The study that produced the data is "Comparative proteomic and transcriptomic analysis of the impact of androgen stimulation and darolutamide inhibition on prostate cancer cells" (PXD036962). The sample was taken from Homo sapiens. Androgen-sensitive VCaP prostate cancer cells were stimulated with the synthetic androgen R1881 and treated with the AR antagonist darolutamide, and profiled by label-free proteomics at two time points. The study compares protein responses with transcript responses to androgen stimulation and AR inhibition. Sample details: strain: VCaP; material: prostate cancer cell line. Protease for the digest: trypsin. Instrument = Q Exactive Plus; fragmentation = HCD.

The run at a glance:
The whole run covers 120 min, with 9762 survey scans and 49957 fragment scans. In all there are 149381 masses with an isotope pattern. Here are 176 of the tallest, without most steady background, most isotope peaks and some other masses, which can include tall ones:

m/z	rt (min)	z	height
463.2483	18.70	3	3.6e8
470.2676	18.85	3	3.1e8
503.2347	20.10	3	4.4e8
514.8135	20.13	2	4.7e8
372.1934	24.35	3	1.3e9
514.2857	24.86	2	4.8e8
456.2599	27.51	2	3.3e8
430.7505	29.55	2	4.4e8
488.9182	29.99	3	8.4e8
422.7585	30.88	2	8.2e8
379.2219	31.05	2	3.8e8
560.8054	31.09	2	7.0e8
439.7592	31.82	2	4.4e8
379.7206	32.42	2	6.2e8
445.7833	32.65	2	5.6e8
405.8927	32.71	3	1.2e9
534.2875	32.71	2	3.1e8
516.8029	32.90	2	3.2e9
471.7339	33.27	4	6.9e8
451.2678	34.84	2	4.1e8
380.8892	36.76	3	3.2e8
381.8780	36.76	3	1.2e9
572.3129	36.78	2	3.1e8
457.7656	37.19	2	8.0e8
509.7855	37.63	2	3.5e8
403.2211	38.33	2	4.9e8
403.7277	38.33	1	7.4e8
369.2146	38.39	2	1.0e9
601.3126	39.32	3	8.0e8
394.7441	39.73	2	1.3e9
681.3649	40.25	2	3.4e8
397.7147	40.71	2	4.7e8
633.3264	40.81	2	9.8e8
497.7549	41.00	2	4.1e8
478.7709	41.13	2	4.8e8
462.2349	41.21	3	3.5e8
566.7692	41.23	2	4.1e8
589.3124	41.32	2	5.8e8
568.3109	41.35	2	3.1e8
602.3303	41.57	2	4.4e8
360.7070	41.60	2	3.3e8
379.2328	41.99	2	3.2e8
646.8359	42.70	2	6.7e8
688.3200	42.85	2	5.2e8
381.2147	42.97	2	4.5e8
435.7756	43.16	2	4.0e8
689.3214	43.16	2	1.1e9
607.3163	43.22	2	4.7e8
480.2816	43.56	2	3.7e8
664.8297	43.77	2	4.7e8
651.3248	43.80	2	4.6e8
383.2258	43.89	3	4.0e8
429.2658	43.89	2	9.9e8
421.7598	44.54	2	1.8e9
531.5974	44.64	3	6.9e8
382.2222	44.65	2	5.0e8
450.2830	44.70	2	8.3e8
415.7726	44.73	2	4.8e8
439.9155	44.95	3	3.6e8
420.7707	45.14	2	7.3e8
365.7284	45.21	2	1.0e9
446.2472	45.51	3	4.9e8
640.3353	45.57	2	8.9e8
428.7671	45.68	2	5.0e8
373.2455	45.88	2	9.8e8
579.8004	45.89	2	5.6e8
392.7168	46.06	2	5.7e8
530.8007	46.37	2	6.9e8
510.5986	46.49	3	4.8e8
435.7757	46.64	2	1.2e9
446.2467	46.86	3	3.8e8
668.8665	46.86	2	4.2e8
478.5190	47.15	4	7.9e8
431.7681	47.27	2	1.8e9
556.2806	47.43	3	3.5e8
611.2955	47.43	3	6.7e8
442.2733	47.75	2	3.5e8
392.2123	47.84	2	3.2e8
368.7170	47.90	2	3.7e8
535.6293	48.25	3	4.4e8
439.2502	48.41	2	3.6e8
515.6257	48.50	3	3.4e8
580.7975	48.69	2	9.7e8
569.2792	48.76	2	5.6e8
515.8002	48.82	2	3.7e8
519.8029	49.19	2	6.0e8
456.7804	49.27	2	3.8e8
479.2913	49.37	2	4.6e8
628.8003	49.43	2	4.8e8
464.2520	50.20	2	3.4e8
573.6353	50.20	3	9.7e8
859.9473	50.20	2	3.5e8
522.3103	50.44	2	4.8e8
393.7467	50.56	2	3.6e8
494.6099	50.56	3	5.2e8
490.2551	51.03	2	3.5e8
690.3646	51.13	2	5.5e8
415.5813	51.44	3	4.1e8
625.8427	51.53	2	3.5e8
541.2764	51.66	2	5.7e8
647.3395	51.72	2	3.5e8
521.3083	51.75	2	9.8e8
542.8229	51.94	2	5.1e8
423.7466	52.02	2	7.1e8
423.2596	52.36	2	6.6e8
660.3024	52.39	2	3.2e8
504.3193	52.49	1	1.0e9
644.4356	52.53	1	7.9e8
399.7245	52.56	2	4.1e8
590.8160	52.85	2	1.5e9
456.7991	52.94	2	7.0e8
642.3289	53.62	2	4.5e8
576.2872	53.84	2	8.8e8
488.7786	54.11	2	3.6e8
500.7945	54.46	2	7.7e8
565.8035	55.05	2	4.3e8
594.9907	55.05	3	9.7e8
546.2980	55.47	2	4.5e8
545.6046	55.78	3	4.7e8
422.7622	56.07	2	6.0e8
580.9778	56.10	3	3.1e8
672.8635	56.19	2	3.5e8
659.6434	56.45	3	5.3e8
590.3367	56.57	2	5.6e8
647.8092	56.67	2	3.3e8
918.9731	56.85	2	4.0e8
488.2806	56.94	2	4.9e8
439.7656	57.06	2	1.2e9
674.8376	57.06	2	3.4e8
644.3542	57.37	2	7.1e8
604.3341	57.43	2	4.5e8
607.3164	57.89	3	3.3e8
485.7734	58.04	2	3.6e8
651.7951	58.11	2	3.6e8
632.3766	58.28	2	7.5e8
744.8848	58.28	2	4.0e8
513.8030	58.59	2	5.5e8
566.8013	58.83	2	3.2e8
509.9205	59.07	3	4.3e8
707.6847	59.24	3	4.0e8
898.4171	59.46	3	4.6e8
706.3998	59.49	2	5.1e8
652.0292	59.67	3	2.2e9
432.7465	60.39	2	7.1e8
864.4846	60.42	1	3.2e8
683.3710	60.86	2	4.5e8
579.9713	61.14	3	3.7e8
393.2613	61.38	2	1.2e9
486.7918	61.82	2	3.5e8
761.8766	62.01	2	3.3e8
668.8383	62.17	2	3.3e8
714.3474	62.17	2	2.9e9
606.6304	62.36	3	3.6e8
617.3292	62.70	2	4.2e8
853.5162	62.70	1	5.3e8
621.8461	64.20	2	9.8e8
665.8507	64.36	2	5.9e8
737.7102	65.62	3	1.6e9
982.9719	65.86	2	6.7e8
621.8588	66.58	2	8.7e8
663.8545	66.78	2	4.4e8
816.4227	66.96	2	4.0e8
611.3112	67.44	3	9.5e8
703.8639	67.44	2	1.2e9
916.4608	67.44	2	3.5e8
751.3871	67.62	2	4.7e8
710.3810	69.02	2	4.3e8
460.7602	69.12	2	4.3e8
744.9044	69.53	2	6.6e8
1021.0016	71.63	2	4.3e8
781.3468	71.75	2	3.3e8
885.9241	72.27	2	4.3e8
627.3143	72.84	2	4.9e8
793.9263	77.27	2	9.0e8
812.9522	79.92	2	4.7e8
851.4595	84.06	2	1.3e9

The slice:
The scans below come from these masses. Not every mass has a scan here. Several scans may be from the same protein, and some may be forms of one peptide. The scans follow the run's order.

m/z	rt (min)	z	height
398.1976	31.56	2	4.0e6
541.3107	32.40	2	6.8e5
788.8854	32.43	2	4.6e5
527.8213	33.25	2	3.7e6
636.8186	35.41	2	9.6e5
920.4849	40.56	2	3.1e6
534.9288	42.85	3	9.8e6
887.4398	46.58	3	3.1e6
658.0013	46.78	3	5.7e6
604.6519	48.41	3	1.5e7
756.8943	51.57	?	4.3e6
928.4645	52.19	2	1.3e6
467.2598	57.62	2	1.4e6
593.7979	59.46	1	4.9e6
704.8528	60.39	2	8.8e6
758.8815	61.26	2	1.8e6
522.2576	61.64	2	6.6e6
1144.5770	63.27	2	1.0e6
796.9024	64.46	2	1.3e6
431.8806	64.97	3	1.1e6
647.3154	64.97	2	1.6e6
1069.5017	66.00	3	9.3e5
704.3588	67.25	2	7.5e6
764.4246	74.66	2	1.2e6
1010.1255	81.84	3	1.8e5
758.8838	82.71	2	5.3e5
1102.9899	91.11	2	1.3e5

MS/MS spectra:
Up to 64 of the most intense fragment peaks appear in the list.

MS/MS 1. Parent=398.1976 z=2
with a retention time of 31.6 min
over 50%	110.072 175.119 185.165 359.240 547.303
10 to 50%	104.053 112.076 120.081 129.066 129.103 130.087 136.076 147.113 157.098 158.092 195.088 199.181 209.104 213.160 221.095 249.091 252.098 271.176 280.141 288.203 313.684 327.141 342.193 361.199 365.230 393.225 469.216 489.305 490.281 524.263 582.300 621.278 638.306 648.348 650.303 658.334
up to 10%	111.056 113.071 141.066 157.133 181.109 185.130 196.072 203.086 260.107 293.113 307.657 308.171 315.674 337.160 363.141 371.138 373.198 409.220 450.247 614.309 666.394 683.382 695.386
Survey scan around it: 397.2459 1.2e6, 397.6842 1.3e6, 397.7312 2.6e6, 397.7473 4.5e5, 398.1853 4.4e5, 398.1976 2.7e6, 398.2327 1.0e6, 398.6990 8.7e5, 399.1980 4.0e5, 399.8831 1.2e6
Suggested sequence: M[Oxidation]TGMALR
Match probability: 99%
Ion assignments:
y(5)	547.303
y(1)	175.119
y(3)	359.240
y(4)	490.281
y(6)	648.348
y(2)	288.203
Imm-M	104.053
b(6)	621.278
a(2)	221.095
y(1)-NH3	158.092
b(2)	249.091
y(2)-NH3	271.176
internal-GMA	260.107
y(6)-H2O(2+)	315.674

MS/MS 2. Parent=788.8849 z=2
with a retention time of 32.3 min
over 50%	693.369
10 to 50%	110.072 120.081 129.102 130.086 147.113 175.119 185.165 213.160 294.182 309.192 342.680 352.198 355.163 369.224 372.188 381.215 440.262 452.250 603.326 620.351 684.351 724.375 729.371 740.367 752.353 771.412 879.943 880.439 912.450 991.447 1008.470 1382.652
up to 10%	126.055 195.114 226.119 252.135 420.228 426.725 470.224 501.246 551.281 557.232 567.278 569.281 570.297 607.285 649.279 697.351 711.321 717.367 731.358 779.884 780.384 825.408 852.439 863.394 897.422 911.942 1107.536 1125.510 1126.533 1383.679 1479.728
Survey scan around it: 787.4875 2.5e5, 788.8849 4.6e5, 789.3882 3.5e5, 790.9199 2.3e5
Suggested sequence: PPSSTVQQGQDASFK
Match probability: 99%
Ion assignments:
y(1)-H2O	129.102
y(1)	147.113
y(1)-NH3	130.086
y(4)	452.250
y(2)	294.182
Imm-F	120.081
y(3)	381.215
y(9)-NH3	991.447
y(14)(2+)	740.367
y(13)	1382.652
y(7)	752.353
y(9)	1008.470
y(8)-NH3	863.394
b(7)	697.351
b(6)-H2O	551.281
parent-NH3(2+)	780.384
y(14)	1479.728
y(5)	567.278
parent-H2O(2+)	779.884
b(8)	825.408
b(2)	195.114
y(10)	1107.536
b(5)	470.224
b(11)	1125.510
y(14)-H2O(2+)	731.358

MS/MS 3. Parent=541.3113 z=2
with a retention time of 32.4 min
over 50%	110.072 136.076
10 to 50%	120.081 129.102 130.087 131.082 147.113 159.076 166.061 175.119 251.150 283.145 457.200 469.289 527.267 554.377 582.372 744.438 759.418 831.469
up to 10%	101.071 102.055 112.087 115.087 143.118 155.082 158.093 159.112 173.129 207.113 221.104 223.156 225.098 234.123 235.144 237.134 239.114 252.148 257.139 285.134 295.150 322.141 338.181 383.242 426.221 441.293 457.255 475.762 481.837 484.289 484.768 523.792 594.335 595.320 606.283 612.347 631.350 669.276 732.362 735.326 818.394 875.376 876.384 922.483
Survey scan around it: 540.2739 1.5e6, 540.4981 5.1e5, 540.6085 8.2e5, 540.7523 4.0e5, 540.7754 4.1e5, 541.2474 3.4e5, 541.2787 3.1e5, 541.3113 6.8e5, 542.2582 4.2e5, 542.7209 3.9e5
Suggested sequence: LHSLQSQLR
Match probability: 99%
Ion assignments:
Imm-H	110.072
y(7)	831.469
y(1)	175.119
b(2)	251.150
y(6)	744.438
y(8)(2+)	484.768
Imm-Q	101.071
b(3)	338.181
a(2)	223.156
y(8)-H2O(2+)	475.762
Imm-R-NH3	112.087
y(5)	631.350
y(1)-NH3	158.093
y(4)(2+)	252.148
Probably mixed in: SAYFQTHVK [z=2] - y(1) 147.113, b(2) 159.076, b(3) 322.141, y(3) 383.242, y(4) 484.289, y(5) 612.347, y(6) 759.418, y(7) 922.483

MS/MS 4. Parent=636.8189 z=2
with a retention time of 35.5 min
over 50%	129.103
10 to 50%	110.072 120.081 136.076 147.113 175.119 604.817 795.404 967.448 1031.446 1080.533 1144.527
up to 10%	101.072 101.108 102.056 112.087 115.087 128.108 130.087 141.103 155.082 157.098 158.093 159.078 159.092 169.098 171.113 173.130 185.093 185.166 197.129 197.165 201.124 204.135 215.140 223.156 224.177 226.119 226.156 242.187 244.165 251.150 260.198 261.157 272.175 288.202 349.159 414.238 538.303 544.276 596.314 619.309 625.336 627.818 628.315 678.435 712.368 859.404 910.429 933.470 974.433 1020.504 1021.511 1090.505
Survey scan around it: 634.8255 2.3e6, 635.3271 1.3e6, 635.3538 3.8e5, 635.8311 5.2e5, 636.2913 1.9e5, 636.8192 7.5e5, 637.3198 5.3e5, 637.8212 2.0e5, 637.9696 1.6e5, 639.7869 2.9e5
Suggested sequence: KLGDM[Oxidation]SSYSIR
Match probability: 99%
Ion assignments:
y(9)-CH4SO	967.448
y(1)	175.119
y(10)-CH4SO	1080.533
Imm-Y	136.076
y(9)	1031.446
y(7)-CH4SO	795.404
y(10)	1144.527
y(2)	288.202
y(6)	712.368
b(2)	242.187
parent-NH3(2+)	628.315
b(4)	414.238
y(1)-NH3	158.093
y(8)-CH4SO	910.429
y(5)	625.336
y(7)	859.404
a(1)	101.108
y(4)	538.303
parent-H2O(2+)	627.818
b(2)-H2O	224.177
y(8)	974.433
Imm-R-NH3	112.087

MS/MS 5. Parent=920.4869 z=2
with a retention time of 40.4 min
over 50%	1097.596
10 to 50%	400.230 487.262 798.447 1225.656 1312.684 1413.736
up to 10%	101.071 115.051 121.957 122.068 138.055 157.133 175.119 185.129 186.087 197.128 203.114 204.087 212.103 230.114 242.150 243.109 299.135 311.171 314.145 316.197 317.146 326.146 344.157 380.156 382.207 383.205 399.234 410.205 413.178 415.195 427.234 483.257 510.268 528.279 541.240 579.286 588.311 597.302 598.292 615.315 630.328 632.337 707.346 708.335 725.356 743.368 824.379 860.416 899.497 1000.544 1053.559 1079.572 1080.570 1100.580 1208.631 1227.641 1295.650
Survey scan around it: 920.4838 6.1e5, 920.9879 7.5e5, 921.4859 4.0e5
Suggested sequence: LAGGQTSQPTTPLTSPQR
Match probability: 99%
Ion assignments:
y(10)	1097.596
y(7)	798.447
y(12)	1312.684
y(3)	400.230
y(11)	1225.656
y(13)	1413.736
y(4)	487.262
y(8)	899.497
y(5)	588.311
internal-GGQ	243.109
b(8)-H2O	725.356
internal-AGGQ	314.145
internal-GGQT	344.157
b(2)	185.129
y(9)	1000.544
b(8)	743.368
Imm-Q	101.071
b(5)	427.234
y(10)-NH3	1080.570
y(11)-NH3	1208.631
b(6)-H2O	510.268
b(5)-NH3	410.205
b(6)	528.279
b(7)-H2O	597.302
y(1)	175.119
y(3)-NH3	383.205
internal-GQ	186.087
a(5)	399.234
internal-QTS-H2O	299.135
internal-QTS	317.146
b(7)	615.315
internal-QT	230.114
internal-QT-H2O	212.103
y(12)-NH3	1295.650
internal-GG	115.051
a(2)	157.133
b(3)	242.150

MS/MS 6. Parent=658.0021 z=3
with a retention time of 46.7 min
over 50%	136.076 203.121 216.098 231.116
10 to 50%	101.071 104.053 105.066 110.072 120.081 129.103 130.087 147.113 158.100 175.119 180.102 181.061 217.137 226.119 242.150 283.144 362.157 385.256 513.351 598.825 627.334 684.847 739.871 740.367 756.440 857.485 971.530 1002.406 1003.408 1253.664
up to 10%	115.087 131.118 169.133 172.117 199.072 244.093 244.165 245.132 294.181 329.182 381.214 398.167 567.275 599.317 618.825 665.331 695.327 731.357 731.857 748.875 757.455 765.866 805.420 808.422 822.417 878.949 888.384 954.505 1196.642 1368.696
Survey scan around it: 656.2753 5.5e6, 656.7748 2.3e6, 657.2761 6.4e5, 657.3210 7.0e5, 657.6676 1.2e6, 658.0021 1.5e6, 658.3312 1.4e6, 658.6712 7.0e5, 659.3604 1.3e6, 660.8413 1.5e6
Suggested sequence: SQLLSNHQQQLQADSFK
Match probability: 99%
Ion assignments:
b(2)	216.098
Imm-F	120.081
y(1)-H2O	129.103
y(1)	147.113
Imm-H	110.072
Imm-Q	101.071
y(1)-NH3	130.087
b(3)	329.182
y(15)(2+)	878.949
b(2)-NH3	199.072
y(3)	381.214
y(6)	695.327
y(7)	808.422
y(5)	567.275
y(13)(2+)	765.866
y(2)	294.181
y(11)(2+)	665.331
y(14)(2+)	822.417
Probably mixed in: MVMIQDGPQNTGADKPLR [z=3] - y(1) 175.119, b(2) 231.116, b(3) 362.157, y(3) 385.256, y(4) 513.351, y(7) 756.440, y(8) 857.485, y(9) 971.530, y(11) 1196.642, y(12) 1253.664, y(13) 1368.696

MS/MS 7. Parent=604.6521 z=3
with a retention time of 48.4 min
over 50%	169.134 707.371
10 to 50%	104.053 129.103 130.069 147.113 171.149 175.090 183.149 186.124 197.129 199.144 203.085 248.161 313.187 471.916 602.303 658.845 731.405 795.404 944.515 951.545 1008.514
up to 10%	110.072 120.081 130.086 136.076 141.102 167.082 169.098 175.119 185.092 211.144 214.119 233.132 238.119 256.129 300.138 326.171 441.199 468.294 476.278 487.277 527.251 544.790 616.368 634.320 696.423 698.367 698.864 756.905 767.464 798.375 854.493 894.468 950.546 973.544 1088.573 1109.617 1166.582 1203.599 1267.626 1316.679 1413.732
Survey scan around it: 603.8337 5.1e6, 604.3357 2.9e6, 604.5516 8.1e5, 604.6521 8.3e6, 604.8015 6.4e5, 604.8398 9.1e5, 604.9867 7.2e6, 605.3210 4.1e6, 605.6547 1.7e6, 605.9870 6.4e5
Suggested sequence: MAPVPLDDSNRPASLTK
Match probability: 99%
Ion assignments:
y(13)(2+)	707.371
a(2)	175.090
y(1)-H2O	129.103
y(1)	147.113
y(12)(2+)	658.845
Imm-M	104.053
y(2)	248.161
b(2)	203.085
y(11)(2+)	602.303
internal-PAS-H2O	238.119
y(11)	1203.599
y(1)-NH3	130.086
y(13)	1413.732
y(13)-NH3(2+)	698.864
internal-PLD	326.171
b(3)	300.138
y(13)-H2O(2+)	698.367
internal-PLDD	441.199
y(9)	973.544
y(10)(2+)	544.790
internal-PAS	256.129
y(14)(2+)	756.905
y(10)	1088.573
y(6)	616.368
y(9)(2+)	487.277
y(12)	1316.679

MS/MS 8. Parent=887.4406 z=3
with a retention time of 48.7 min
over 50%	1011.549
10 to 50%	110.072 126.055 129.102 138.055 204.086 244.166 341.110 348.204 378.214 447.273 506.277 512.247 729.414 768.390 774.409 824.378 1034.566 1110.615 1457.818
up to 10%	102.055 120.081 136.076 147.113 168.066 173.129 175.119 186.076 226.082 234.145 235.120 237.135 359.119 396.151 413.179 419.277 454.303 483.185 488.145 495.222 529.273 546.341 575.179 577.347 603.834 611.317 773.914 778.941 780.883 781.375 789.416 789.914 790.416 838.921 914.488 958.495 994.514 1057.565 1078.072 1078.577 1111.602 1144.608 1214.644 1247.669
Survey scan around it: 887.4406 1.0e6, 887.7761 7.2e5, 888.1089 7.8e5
Suggested sequence: ENDM[Oxidation]SPSNNVVPIHVPPTTENKPK
Match probability: 90%
Ion assignments:
y(9)	1011.549
Imm-H	110.072
y(13)	1457.818
internal-PIH	348.204
b(3)-H2O	341.110
internal-VPIH	447.273
y(9)(2+)	506.277
y(2)	244.166
y(1)-H2O	129.102
internal-PSNNV	512.247
y(19)(2+)	1034.566
y(10)	1110.615
y(13)(2+)	729.414
internal-PSNNVV	611.317
internal-HV	237.135
y(9)-NH3	994.514
y(1)	147.113
b(4)-H2O	488.145
y(8)	914.488
y(20)(2+) isotope	1078.577
b(2)-H2O	226.082
y(14)(2+)	778.941
b(3)	359.119
b(5)-H2O	575.179
internal-PSNN	413.179
a(1)	102.055
y(11)	1247.669
y(20)(2+)	1078.072

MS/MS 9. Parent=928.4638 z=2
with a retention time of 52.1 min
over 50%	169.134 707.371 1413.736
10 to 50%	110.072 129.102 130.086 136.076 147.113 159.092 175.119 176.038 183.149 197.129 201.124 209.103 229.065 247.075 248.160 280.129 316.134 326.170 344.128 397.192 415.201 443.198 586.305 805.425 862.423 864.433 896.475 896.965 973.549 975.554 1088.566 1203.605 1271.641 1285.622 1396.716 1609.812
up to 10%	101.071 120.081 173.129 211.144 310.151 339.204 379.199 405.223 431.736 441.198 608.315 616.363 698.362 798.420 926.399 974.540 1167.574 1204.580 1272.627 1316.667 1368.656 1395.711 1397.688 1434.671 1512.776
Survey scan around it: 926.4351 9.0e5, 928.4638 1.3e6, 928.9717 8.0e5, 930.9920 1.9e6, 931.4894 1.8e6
Compared with scan 7, this peptide measures about 43.98 Da heavier. The peaks in common include scan 7's y(2), y(6), y(9), y(10), y(11), y(12), y(13) and y(13)(2+).
Suggested sequence: [Formyl]-M[Oxidation]APVPLDDSNRPASLTK
Match probability: 90%
Ion assignments:
y(13)	1413.736
y(13)(2+)	707.371
internal-PV-CO	169.134
b(3)	344.128
b(2)	247.075
y(1)	147.113
a(4)	415.201
b(1)	176.038
y(11)	1203.605
y(1)-H2O	129.102
b(3)-CH4SO	280.129
internal-PV	197.129
y(10)	1088.566
y(9)	973.549
b(4)	443.198
y(2)	248.160
y(1)-NH3	130.086
a(3)	316.134
internal-SL	201.124
y(13)-NH3	1396.716
internal-PL-CO	183.149
internal-PLD	326.170
b(2)-H2O	229.065
y(15)(2+)	805.425
y(13)-H2O(2+)	698.362
internal-SL-CO	173.129
internal-PL	211.144
y(12)	1316.667
y(13)-H2O	1395.711
y(6)	616.363
y(14)	1512.776
b(4)-CH4SO	379.199
internal-PLDD	441.198

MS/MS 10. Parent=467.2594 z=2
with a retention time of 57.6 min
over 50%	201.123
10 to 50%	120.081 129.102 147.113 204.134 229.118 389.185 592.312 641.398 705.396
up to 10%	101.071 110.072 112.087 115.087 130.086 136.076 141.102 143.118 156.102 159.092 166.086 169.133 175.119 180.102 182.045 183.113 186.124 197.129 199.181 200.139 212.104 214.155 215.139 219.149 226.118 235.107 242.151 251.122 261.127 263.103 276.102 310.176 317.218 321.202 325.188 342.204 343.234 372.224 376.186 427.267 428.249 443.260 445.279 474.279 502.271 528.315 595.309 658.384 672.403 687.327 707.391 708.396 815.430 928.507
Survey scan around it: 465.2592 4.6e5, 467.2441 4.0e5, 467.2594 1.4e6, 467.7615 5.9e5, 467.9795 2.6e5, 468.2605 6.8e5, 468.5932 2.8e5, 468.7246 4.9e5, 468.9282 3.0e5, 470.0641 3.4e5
Suggested sequence: DILM[Oxidation]QIGK
Match probability: 99%
Ion assignments:
a(2)	201.123
y(1)-H2O	129.102
y(6)-CH4SO	641.398
y(6)	705.396
b(2)	229.118
y(2)	204.134
internal-LM[Oxidation]Q	389.185
y(5)	592.312
y(1)	147.113
y(3)	317.218
y(5)-CH4SO	528.315
y(4)-NH3	428.249
y(1)-NH3	130.086
y(4)	445.279
internal-LM[Oxidation]	261.127
Imm-Q	101.071
internal-M[Oxidation]Q	276.102
y(4)-H2O	427.267
b(3)	342.204
internal-QI	242.151
y(2)-H2O	186.124
internal-ILM[Oxidation]Q	502.271
internal-QI-CO	214.155

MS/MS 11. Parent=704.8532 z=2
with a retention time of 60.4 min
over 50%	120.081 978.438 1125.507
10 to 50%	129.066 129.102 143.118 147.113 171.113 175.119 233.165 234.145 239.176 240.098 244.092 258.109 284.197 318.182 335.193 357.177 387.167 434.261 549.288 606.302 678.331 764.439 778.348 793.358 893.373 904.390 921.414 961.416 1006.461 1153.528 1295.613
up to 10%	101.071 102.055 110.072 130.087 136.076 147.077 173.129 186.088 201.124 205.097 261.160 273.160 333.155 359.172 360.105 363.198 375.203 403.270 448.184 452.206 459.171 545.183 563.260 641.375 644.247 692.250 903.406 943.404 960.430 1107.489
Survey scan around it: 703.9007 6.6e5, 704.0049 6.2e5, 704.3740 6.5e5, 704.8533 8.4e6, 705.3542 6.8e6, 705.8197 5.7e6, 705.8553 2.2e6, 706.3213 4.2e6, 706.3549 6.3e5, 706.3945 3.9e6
Suggested sequence: IGIFGQDEDVTSK
Match probability: 99%
Ion assignments:
Imm-F	120.081
y(9)	978.438
y(10)	1125.507
y(3)	335.193
b(3)	284.197
b(2)	171.113
y(7)	793.358
y(4)	434.261
internal-IF-CO	233.165
y(2)	234.145
y(6)	678.331
y(1)-H2O	129.102
y(5)	549.288
y(1)	147.113
a(2)	143.118
y(12)	1295.613
y(8)-NH3	904.390
internal-QD	244.092
internal-GIF	318.182
y(8)	921.414
y(9)-NH3	961.416
internal-IF	261.160
Imm-E	102.055
Imm-Q	101.071
y(1)-NH3	130.087
y(10)(2+)	563.260
internal-DED	360.105
internal-GQ	186.088
internal-FGQ	333.155
internal-FG	205.097
y(9)-H2O	960.430
internal-GIFG	375.203
internal-VT-CO	173.129
y(10)-H2O	1107.489
internal-FGQD	448.184
internal-VT	201.124
y(8)-H2O(2+)	452.206
y(8)-H2O	903.406
internal-DEDV	459.171
Probably mixed in: EQFLDGDGWTSR [z=2] - y(1) 175.119, b(2) 258.109, y(3) 363.198, y(5) 606.302, y(7) 778.348, y(8) 893.373, y(9) 1006.461, y(10) 1153.528

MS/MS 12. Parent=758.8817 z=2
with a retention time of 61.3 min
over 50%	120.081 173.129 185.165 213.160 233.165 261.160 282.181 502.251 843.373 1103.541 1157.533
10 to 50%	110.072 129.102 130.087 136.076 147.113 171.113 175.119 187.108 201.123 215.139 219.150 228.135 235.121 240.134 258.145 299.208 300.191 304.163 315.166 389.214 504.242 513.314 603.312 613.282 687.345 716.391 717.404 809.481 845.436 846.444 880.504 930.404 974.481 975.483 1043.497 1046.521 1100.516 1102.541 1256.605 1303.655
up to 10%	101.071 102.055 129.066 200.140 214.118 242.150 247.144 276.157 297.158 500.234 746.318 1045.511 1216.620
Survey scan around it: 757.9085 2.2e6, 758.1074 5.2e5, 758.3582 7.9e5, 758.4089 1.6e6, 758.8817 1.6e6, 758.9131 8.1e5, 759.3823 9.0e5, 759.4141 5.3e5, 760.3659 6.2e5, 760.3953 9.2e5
Suggested sequence: IFVGGLSPDT[Formyl]PEEK
Match probability: 90%
Ion assignments:
b(2)	261.160
a(2)	233.165
Imm-F	120.081
y(7)	843.373
y(11)	1157.533
y(4)	502.251
y(8)	930.404
y(5)-H2O	613.282
y(1)-H2O	129.102
y(2)-H2O	258.145
y(1)	147.113
y(12)	1256.605
y(10)	1100.516
internal-GGL	228.135
internal-GGLS	315.166
y(9)	1043.497
internal-FVG	304.163
y(1)-NH3	130.087
Imm-E	102.055
internal-VGG	214.118
y(2)	276.157
y(6)	746.318

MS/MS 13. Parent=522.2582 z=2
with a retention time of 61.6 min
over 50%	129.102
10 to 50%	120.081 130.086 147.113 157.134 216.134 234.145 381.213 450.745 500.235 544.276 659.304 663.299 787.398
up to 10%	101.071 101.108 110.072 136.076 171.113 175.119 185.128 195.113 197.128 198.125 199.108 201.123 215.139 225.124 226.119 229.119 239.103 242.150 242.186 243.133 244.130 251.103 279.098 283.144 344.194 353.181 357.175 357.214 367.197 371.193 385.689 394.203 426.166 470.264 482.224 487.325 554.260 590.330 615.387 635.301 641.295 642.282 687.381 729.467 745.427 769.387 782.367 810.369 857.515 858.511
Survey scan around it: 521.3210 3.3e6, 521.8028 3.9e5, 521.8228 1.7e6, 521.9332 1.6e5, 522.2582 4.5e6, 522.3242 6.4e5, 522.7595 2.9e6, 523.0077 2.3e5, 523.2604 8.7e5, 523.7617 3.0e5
Suggested sequence: [Formyl]-DLKDYFSK
Match probability: 90%
Ion assignments:
y(1)-H2O	129.102
y(5)	659.304
y(2)	234.145
y(1)	147.113
Imm-F	120.081
y(1)-NH3	130.086
y(6)	787.398
b(4)	500.235
y(4)	544.276
y(2)-H2O	216.134
y(3)	381.213
y(7)(2+)	450.745
b(5)	663.299
internal-DY	279.098
b(4)-H2O	482.224
y(6)(2+)	394.203
y(6)-NH3(2+)	385.689
Imm-Y	136.076
internal-DYF	426.166
y(5)-H2O	641.295
internal-KDYF	554.260
internal-DY-CO	251.103
a(3)	357.214
a(2)	229.119
internal-KD	244.130
internal-LK	242.186
b(3)-H2O	367.197
Imm-K	101.108
y(6)-H2O	769.387
b(2)-H2O	239.103
a(6)	782.367
b(6)	810.369
a(5)	635.301
y(5)-NH3	642.282

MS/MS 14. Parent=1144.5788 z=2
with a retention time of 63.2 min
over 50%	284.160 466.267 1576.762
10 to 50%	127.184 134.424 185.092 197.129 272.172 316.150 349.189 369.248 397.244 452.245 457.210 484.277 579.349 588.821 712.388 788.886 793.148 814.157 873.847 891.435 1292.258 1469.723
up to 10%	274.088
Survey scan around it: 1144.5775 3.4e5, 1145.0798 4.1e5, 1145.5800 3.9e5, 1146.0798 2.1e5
Suggested sequence: SPVISIDPPSSTVQQGQDASFK
Match probability: 90%
Ion assignments:
b(3)	284.160
y(15)	1576.762
b(5)-H2O	466.267
b(4)	397.244
b(6)-H2O	579.349
b(5)	484.277
y(15)(2+)	788.886
b(7)	712.388
b(2)	185.092
a(4)	369.248
internal-PV	197.129
y(4)	452.245
internal-SID	316.150

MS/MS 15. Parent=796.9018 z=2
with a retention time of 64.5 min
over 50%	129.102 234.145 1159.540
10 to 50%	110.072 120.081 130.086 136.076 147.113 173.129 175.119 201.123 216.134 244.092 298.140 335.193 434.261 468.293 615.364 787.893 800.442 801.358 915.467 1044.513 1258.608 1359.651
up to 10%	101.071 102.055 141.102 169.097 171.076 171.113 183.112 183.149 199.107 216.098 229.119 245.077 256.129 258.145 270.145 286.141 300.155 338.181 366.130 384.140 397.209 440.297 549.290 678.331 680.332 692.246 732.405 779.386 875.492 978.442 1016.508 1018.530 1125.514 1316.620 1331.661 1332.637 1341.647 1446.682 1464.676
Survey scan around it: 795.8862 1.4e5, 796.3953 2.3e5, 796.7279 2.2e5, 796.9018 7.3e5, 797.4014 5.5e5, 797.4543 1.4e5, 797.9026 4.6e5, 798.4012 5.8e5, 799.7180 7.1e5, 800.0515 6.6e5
Relative to scan 11, the neutral mass is about 184.10 Da heavier. The peaks in common include that scan's y(1), y(2), y(3), y(4), y(5), y(6), y(9) and y(10). Shifted by that mass: scan 11's b(3) to 468.293 (b(4) here).
Suggested sequence: [Formyl]-RIGIFGQDEDVTSK
Match probability: 75%
Ion assignments:
b(10)	1159.540
y(2)	234.145
y(1)-H2O	129.102
y(3)	335.193
y(1)	147.113
b(8)	915.467
y(1)-NH3	130.086
y(4)	434.261
b(11)	1258.608
b(5)	615.364
b(4)	468.293
internal-VT	201.123
Imm-F	120.081
parent-H2O(2+)	787.893
b(7)	800.442
y(2)-H2O	216.134
b(12)	1359.651
b(9)	1044.513
internal-VT-CO	173.129
internal-QD	244.092
Imm-Q	101.071
y(6)	678.331
b(12)-H2O	1341.647
Imm-E	102.055
a(12)	1331.661
y(9)	978.442
y(5)	549.290
y(10)	1125.514
b(13)	1446.682
internal-IG	171.113
b(12)(2+)	680.332
internal-QD-CO	216.098
a(4)	440.297
internal-DE	245.077
internal-VT-H2O	183.112
b(3)-NH3	338.181

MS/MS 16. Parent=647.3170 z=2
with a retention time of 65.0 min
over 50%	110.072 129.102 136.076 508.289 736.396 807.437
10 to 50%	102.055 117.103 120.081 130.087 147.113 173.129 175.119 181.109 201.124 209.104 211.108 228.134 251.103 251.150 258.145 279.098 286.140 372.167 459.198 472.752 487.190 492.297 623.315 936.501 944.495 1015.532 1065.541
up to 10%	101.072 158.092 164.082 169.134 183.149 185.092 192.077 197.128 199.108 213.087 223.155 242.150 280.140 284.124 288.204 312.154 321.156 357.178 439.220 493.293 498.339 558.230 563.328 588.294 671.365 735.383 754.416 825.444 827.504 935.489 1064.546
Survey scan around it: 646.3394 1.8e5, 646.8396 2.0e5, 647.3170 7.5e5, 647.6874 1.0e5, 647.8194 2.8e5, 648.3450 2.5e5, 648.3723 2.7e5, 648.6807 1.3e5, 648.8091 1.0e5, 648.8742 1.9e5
Suggested sequence: N[Deamidated]YAHALDGLYR
Match probability: 98%
Ion assignments:
Imm-H	110.072
y(7)	807.437
y(4)	508.289
y(6)	736.396
Imm-Y	136.076
y(1)	175.119
internal-AH	209.104
y(8)(2+)	472.752
y(8)	944.495
a(2)	251.103
y(5)	623.315
b(2)	279.098
internal-AH-CO	181.109
a(4)	459.198
internal-YAH	372.167
internal-LDG	286.140
y(9)	1015.532
b(4)	487.190
b(5)	558.230
internal-ALDG	357.178
y(2)-NH3	321.156
y(1)-NH3	158.092
internal-AHA	280.140

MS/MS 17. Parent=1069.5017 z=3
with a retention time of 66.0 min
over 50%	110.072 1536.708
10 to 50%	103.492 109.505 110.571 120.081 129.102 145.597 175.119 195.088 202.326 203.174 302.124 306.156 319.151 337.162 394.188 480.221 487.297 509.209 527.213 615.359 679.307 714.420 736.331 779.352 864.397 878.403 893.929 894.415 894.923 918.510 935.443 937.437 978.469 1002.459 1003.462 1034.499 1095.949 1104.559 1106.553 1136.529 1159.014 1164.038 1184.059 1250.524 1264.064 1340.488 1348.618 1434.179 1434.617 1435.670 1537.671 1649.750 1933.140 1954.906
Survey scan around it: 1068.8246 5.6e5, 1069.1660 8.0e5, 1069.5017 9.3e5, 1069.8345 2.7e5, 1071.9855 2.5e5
Suggested sequence: AQHGDGLGAAGGEEPAHICVECGEGFVQGAALR
Match probability: 90%
Ion assignments:
Imm-H	110.072
b(17)-H2O	1537.671
b(7)	679.307
y(1)	175.119
b(14)	1250.524
y(6)	615.359
b(3)-H2O	319.151
y(17)(2+)	894.923
b(3)	337.162
y(5)	487.297
y(22)(2+)	1136.529
b(8)	736.331
Imm-F	120.081
b(11)	935.443
y(9)	918.510
y(7)	714.420
y(30)(2+)	1435.670
y(11)	1104.559
internal-PAH	306.156
y(20)-H2O(2+)	1034.499
internal-HG	195.088
b(4)	394.188
b(10)	878.403
b(5)	509.209

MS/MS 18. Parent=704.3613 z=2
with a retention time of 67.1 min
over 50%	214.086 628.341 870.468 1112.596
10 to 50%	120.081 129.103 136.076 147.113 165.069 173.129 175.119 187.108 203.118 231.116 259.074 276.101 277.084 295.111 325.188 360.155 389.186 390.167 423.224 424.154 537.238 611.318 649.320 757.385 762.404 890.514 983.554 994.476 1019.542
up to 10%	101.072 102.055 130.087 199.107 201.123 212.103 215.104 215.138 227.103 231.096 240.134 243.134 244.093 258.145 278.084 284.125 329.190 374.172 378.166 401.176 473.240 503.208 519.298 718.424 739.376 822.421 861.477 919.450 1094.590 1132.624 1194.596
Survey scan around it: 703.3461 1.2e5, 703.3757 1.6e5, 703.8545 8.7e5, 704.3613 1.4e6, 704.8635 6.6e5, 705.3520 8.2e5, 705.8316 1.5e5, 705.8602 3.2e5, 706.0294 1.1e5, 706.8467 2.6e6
Suggested sequence: M[Oxidation]QLGTVLPEFEK
Match probability: 90%
Ion assignments:
y(5)	649.320
Imm-F	120.081
b(2)	276.101
y(9)	1019.542
y(1)-H2O	129.103
b(3)	389.186
b(2)-NH3	259.074
y(6)	762.404
b(3)-CH4SO	325.188
y(1)	147.113
y(3)	423.224
Imm-Q	101.072
y(10)	1132.624
y(2)-H2O	258.145
b(2)-CH4SO	212.103
Imm-E	102.055
internal-PEF	374.172
y(1)-NH3	130.087
y(7)	861.477
Probably mixed in: FM[Oxidation]ELLEPLNER [z=2] - y(1) 175.119, b(2) 295.111, b(3) 424.154, b(4) 537.238, y(5) 628.341, y(6) 757.385, y(7) 870.468, y(8) 983.554, y(9) 1112.596

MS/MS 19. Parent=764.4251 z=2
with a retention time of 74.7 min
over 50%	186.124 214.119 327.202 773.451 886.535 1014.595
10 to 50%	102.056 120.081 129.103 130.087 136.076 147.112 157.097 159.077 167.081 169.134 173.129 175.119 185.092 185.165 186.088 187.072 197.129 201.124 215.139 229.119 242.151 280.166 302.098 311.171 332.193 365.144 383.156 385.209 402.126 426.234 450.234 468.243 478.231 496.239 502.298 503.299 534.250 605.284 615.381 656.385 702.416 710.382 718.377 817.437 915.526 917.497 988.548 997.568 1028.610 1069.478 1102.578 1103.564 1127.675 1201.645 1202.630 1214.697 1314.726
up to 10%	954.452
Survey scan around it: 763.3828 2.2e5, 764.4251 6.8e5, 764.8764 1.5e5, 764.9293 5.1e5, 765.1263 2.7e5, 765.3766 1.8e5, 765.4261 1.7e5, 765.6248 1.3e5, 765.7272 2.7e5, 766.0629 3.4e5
Suggested sequence: ESPSIQLASLEVVR
Match probability: 99%
Ion assignments:
y(9)	1014.595
y(7)	773.451
y(8)	886.535
y(6)	702.416
y(1)	175.119
internal-PSIQ	426.234
y(10)	1127.675
y(12)(2+)	656.385
y(9)-NH3	997.568
b(4)-H2O	383.156
y(4)	502.298
internal-SPSI	385.209
a(1)	102.056
y(11)	1214.697
y(5)	615.381
b(5)-H2O	496.239

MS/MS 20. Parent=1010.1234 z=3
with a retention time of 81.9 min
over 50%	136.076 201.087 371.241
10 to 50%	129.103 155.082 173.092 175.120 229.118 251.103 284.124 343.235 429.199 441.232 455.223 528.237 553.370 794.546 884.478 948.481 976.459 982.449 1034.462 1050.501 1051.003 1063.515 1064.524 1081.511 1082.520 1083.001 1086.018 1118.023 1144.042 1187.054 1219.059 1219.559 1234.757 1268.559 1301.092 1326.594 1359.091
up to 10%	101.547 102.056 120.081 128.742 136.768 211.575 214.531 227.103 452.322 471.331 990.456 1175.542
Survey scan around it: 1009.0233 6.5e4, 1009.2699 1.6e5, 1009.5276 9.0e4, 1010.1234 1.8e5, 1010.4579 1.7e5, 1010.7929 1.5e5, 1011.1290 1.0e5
Suggested sequence: AEIDYSDAPDEFRDPLMDTLM[Oxidation]TDPVR
Match probability: 90%
Ion assignments:
y(3)	371.241
b(2)	201.087
Imm-Y	136.076
y(18)(2+)	1082.520
a(2)	173.092
y(21)(2+) isotope	1219.559
y(1)	175.120
b(4)	429.199
y(19)(2+)	1118.023
y(8)	948.481
internal-DAP	284.124
internal-YS	251.103
internal-ID	229.118
y(21)(2+)	1219.059
y(21)-CH4SO(2+)	1187.054
y(9) isotope	1064.524
y(16)(2+)	976.459
y(9)	1063.515
Imm-E	102.056
y(20)(2+)	1175.542
Imm-F	120.081

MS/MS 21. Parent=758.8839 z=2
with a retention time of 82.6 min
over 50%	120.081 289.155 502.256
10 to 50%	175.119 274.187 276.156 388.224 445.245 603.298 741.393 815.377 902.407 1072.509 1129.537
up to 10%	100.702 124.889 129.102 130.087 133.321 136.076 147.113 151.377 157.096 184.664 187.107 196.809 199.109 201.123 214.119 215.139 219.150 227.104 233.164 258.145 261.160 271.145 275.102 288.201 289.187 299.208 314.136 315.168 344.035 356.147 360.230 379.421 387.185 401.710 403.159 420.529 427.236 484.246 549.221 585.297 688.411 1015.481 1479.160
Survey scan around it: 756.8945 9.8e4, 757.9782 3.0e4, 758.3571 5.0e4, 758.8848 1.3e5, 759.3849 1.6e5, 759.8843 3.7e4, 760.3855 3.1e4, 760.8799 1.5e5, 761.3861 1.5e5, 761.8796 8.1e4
Same precursor as scan 12, but 21 min later. A modification may sit on another residue here, which would move the fragments between the two sites. Recurring here: scan 12's y(1), y(2) and y(4).
Suggested sequence: [Formyl]-IFVGGLSPDTPEEK
Match probability: 90%
Ion assignments:
Imm-F	120.081
y(4)	502.256
b(2)	289.155
y(7)	815.377
y(8)	902.407
b(3)	388.224
b(4)	445.245
y(11)	1129.537
y(5)	603.298
y(10)	1072.509
y(2)	276.156
y(2)-H2O	258.145
y(1)-H2O	129.102
internal-VGG	214.119
y(1)	147.113
a(3)	360.230
internal-PEE	356.147
internal-GGLS	315.168
internal-LS	201.123
b(2)-H2O	271.145
internal-PDT	314.136
internal-TP	199.109
a(2)	261.160
internal-PE	227.104
y(3)-H2O	387.185
y(1)-NH3	130.087
internal-VG	157.096
b(4)-H2O	427.236

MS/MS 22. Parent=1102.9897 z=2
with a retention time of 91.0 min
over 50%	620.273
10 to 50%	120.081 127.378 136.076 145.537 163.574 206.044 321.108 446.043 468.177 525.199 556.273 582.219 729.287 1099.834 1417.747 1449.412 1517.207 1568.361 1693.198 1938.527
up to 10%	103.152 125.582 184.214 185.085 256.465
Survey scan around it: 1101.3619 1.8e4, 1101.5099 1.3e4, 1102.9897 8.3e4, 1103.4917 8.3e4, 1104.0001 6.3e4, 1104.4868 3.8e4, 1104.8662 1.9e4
Suggested sequence: [Formyl]-EYFGGFGEVESIELPM[Oxidation]DNK
Match probability: 40%
Ion assignments:
y(5)	620.273
y(5)-CH4SO	556.273
Imm-F	120.081
b(5)	582.219
Imm-Y	136.076
b(4)	525.199
b(3)	468.177
b(6)	729.287
b(2)	321.108

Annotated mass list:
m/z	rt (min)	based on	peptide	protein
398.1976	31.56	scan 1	M[Oxidation]TGMALR	SLC25A10
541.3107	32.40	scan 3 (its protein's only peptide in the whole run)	LHSLQSQLR	UNKL (or a close relative) (rests on one peptide)
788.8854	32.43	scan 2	PPSSTVQQGQDASFK	HSPG2
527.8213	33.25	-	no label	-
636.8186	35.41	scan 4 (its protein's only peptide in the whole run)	KLGDM[Oxidation]SSYSIR	TPD52L2 (rests on one peptide)
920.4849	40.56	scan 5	LAGGQTSQPTTPLTSPQR	UBE4B
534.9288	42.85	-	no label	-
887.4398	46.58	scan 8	ENDM[Oxidation]SPSNNVVPIHVPPTTENKPK	RAB11A
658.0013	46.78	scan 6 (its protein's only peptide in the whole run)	SQLLSNHQQQLQADSFK	ZNF608 (rests on one peptide)
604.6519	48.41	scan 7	MAPVPLDDSNRPASLTK	BCLAF1
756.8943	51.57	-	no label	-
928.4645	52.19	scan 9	[Formyl]-M[Oxidation]APVPLDDSNRPASLTK	BCLAF1
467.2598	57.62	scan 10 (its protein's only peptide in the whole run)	DILM[Oxidation]QIGK	TFB2M (rests on one peptide)
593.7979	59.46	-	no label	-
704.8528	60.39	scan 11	IGIFGQDEDVTSK	ATP2A2
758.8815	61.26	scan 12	IFVGGLSPDT[Formyl]PEEK	HNRNPD
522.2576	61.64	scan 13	[Formyl]-DLKDYFSK	HNRNPD
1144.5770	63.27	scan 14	SPVISIDPPSSTVQQGQDASFK	HSPG2
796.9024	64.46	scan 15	[Formyl]-RIGIFGQDEDVTSK (uncertain)	ATP2A2, if the peptide is right
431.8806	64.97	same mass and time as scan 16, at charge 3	N[Deamidated]YAHALDGLYR	SLC25A10
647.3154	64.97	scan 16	N[Deamidated]YAHALDGLYR	SLC25A10
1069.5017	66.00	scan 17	AQHGDGLGAAGGEEPAHICVECGEGFVQGAALR	ZNF787
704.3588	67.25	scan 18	M[Oxidation]QLGTVLPEFEK	SLC25A16
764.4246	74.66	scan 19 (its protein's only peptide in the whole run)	ESPSIQLASLEVVR	HEATR5A (rests on one peptide)
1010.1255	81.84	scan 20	AEIDYSDAPDEFRDPLMDTLM[Oxidation]TDPVR	UBE4B
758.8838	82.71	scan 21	[Formyl]-IFVGGLSPDTPEEK	HNRNPD
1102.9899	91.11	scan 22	[Formyl]-EYFGGFGEVESIELPM[Oxidation]DNK (only a guess)	HNRNPD, if the peptide is right

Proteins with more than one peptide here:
- Scans 1 and 16: 2 peptides of Mitochondrial dicarboxylate carrier (SLC25A10, Q9UBX3). These scans cover residues 44-50 and 140-150 of its 287 residues.
- Scans 2 and 14: 2 peptides of Basement membrane-specific heparan sulfate proteoglycan core protein (HSPG2, P98160). These scans cover residues 3021-3042 of its 4391 residues.
- Scans 5 and 20: 2 peptides of Ubiquitin conjugation factor E4 B (UBE4B, O95155). These scans cover residues 17-34 and 1221-1246 of its 1302 residues.
- Scans 12, 13 and 21: 2 peptides of Heterogeneous nuclear ribonucleoprotein D0 (HNRNPD, Q14103). These scans cover residues 112-119 and 184-197 of its 355 residues. Scan 22 may belong here too.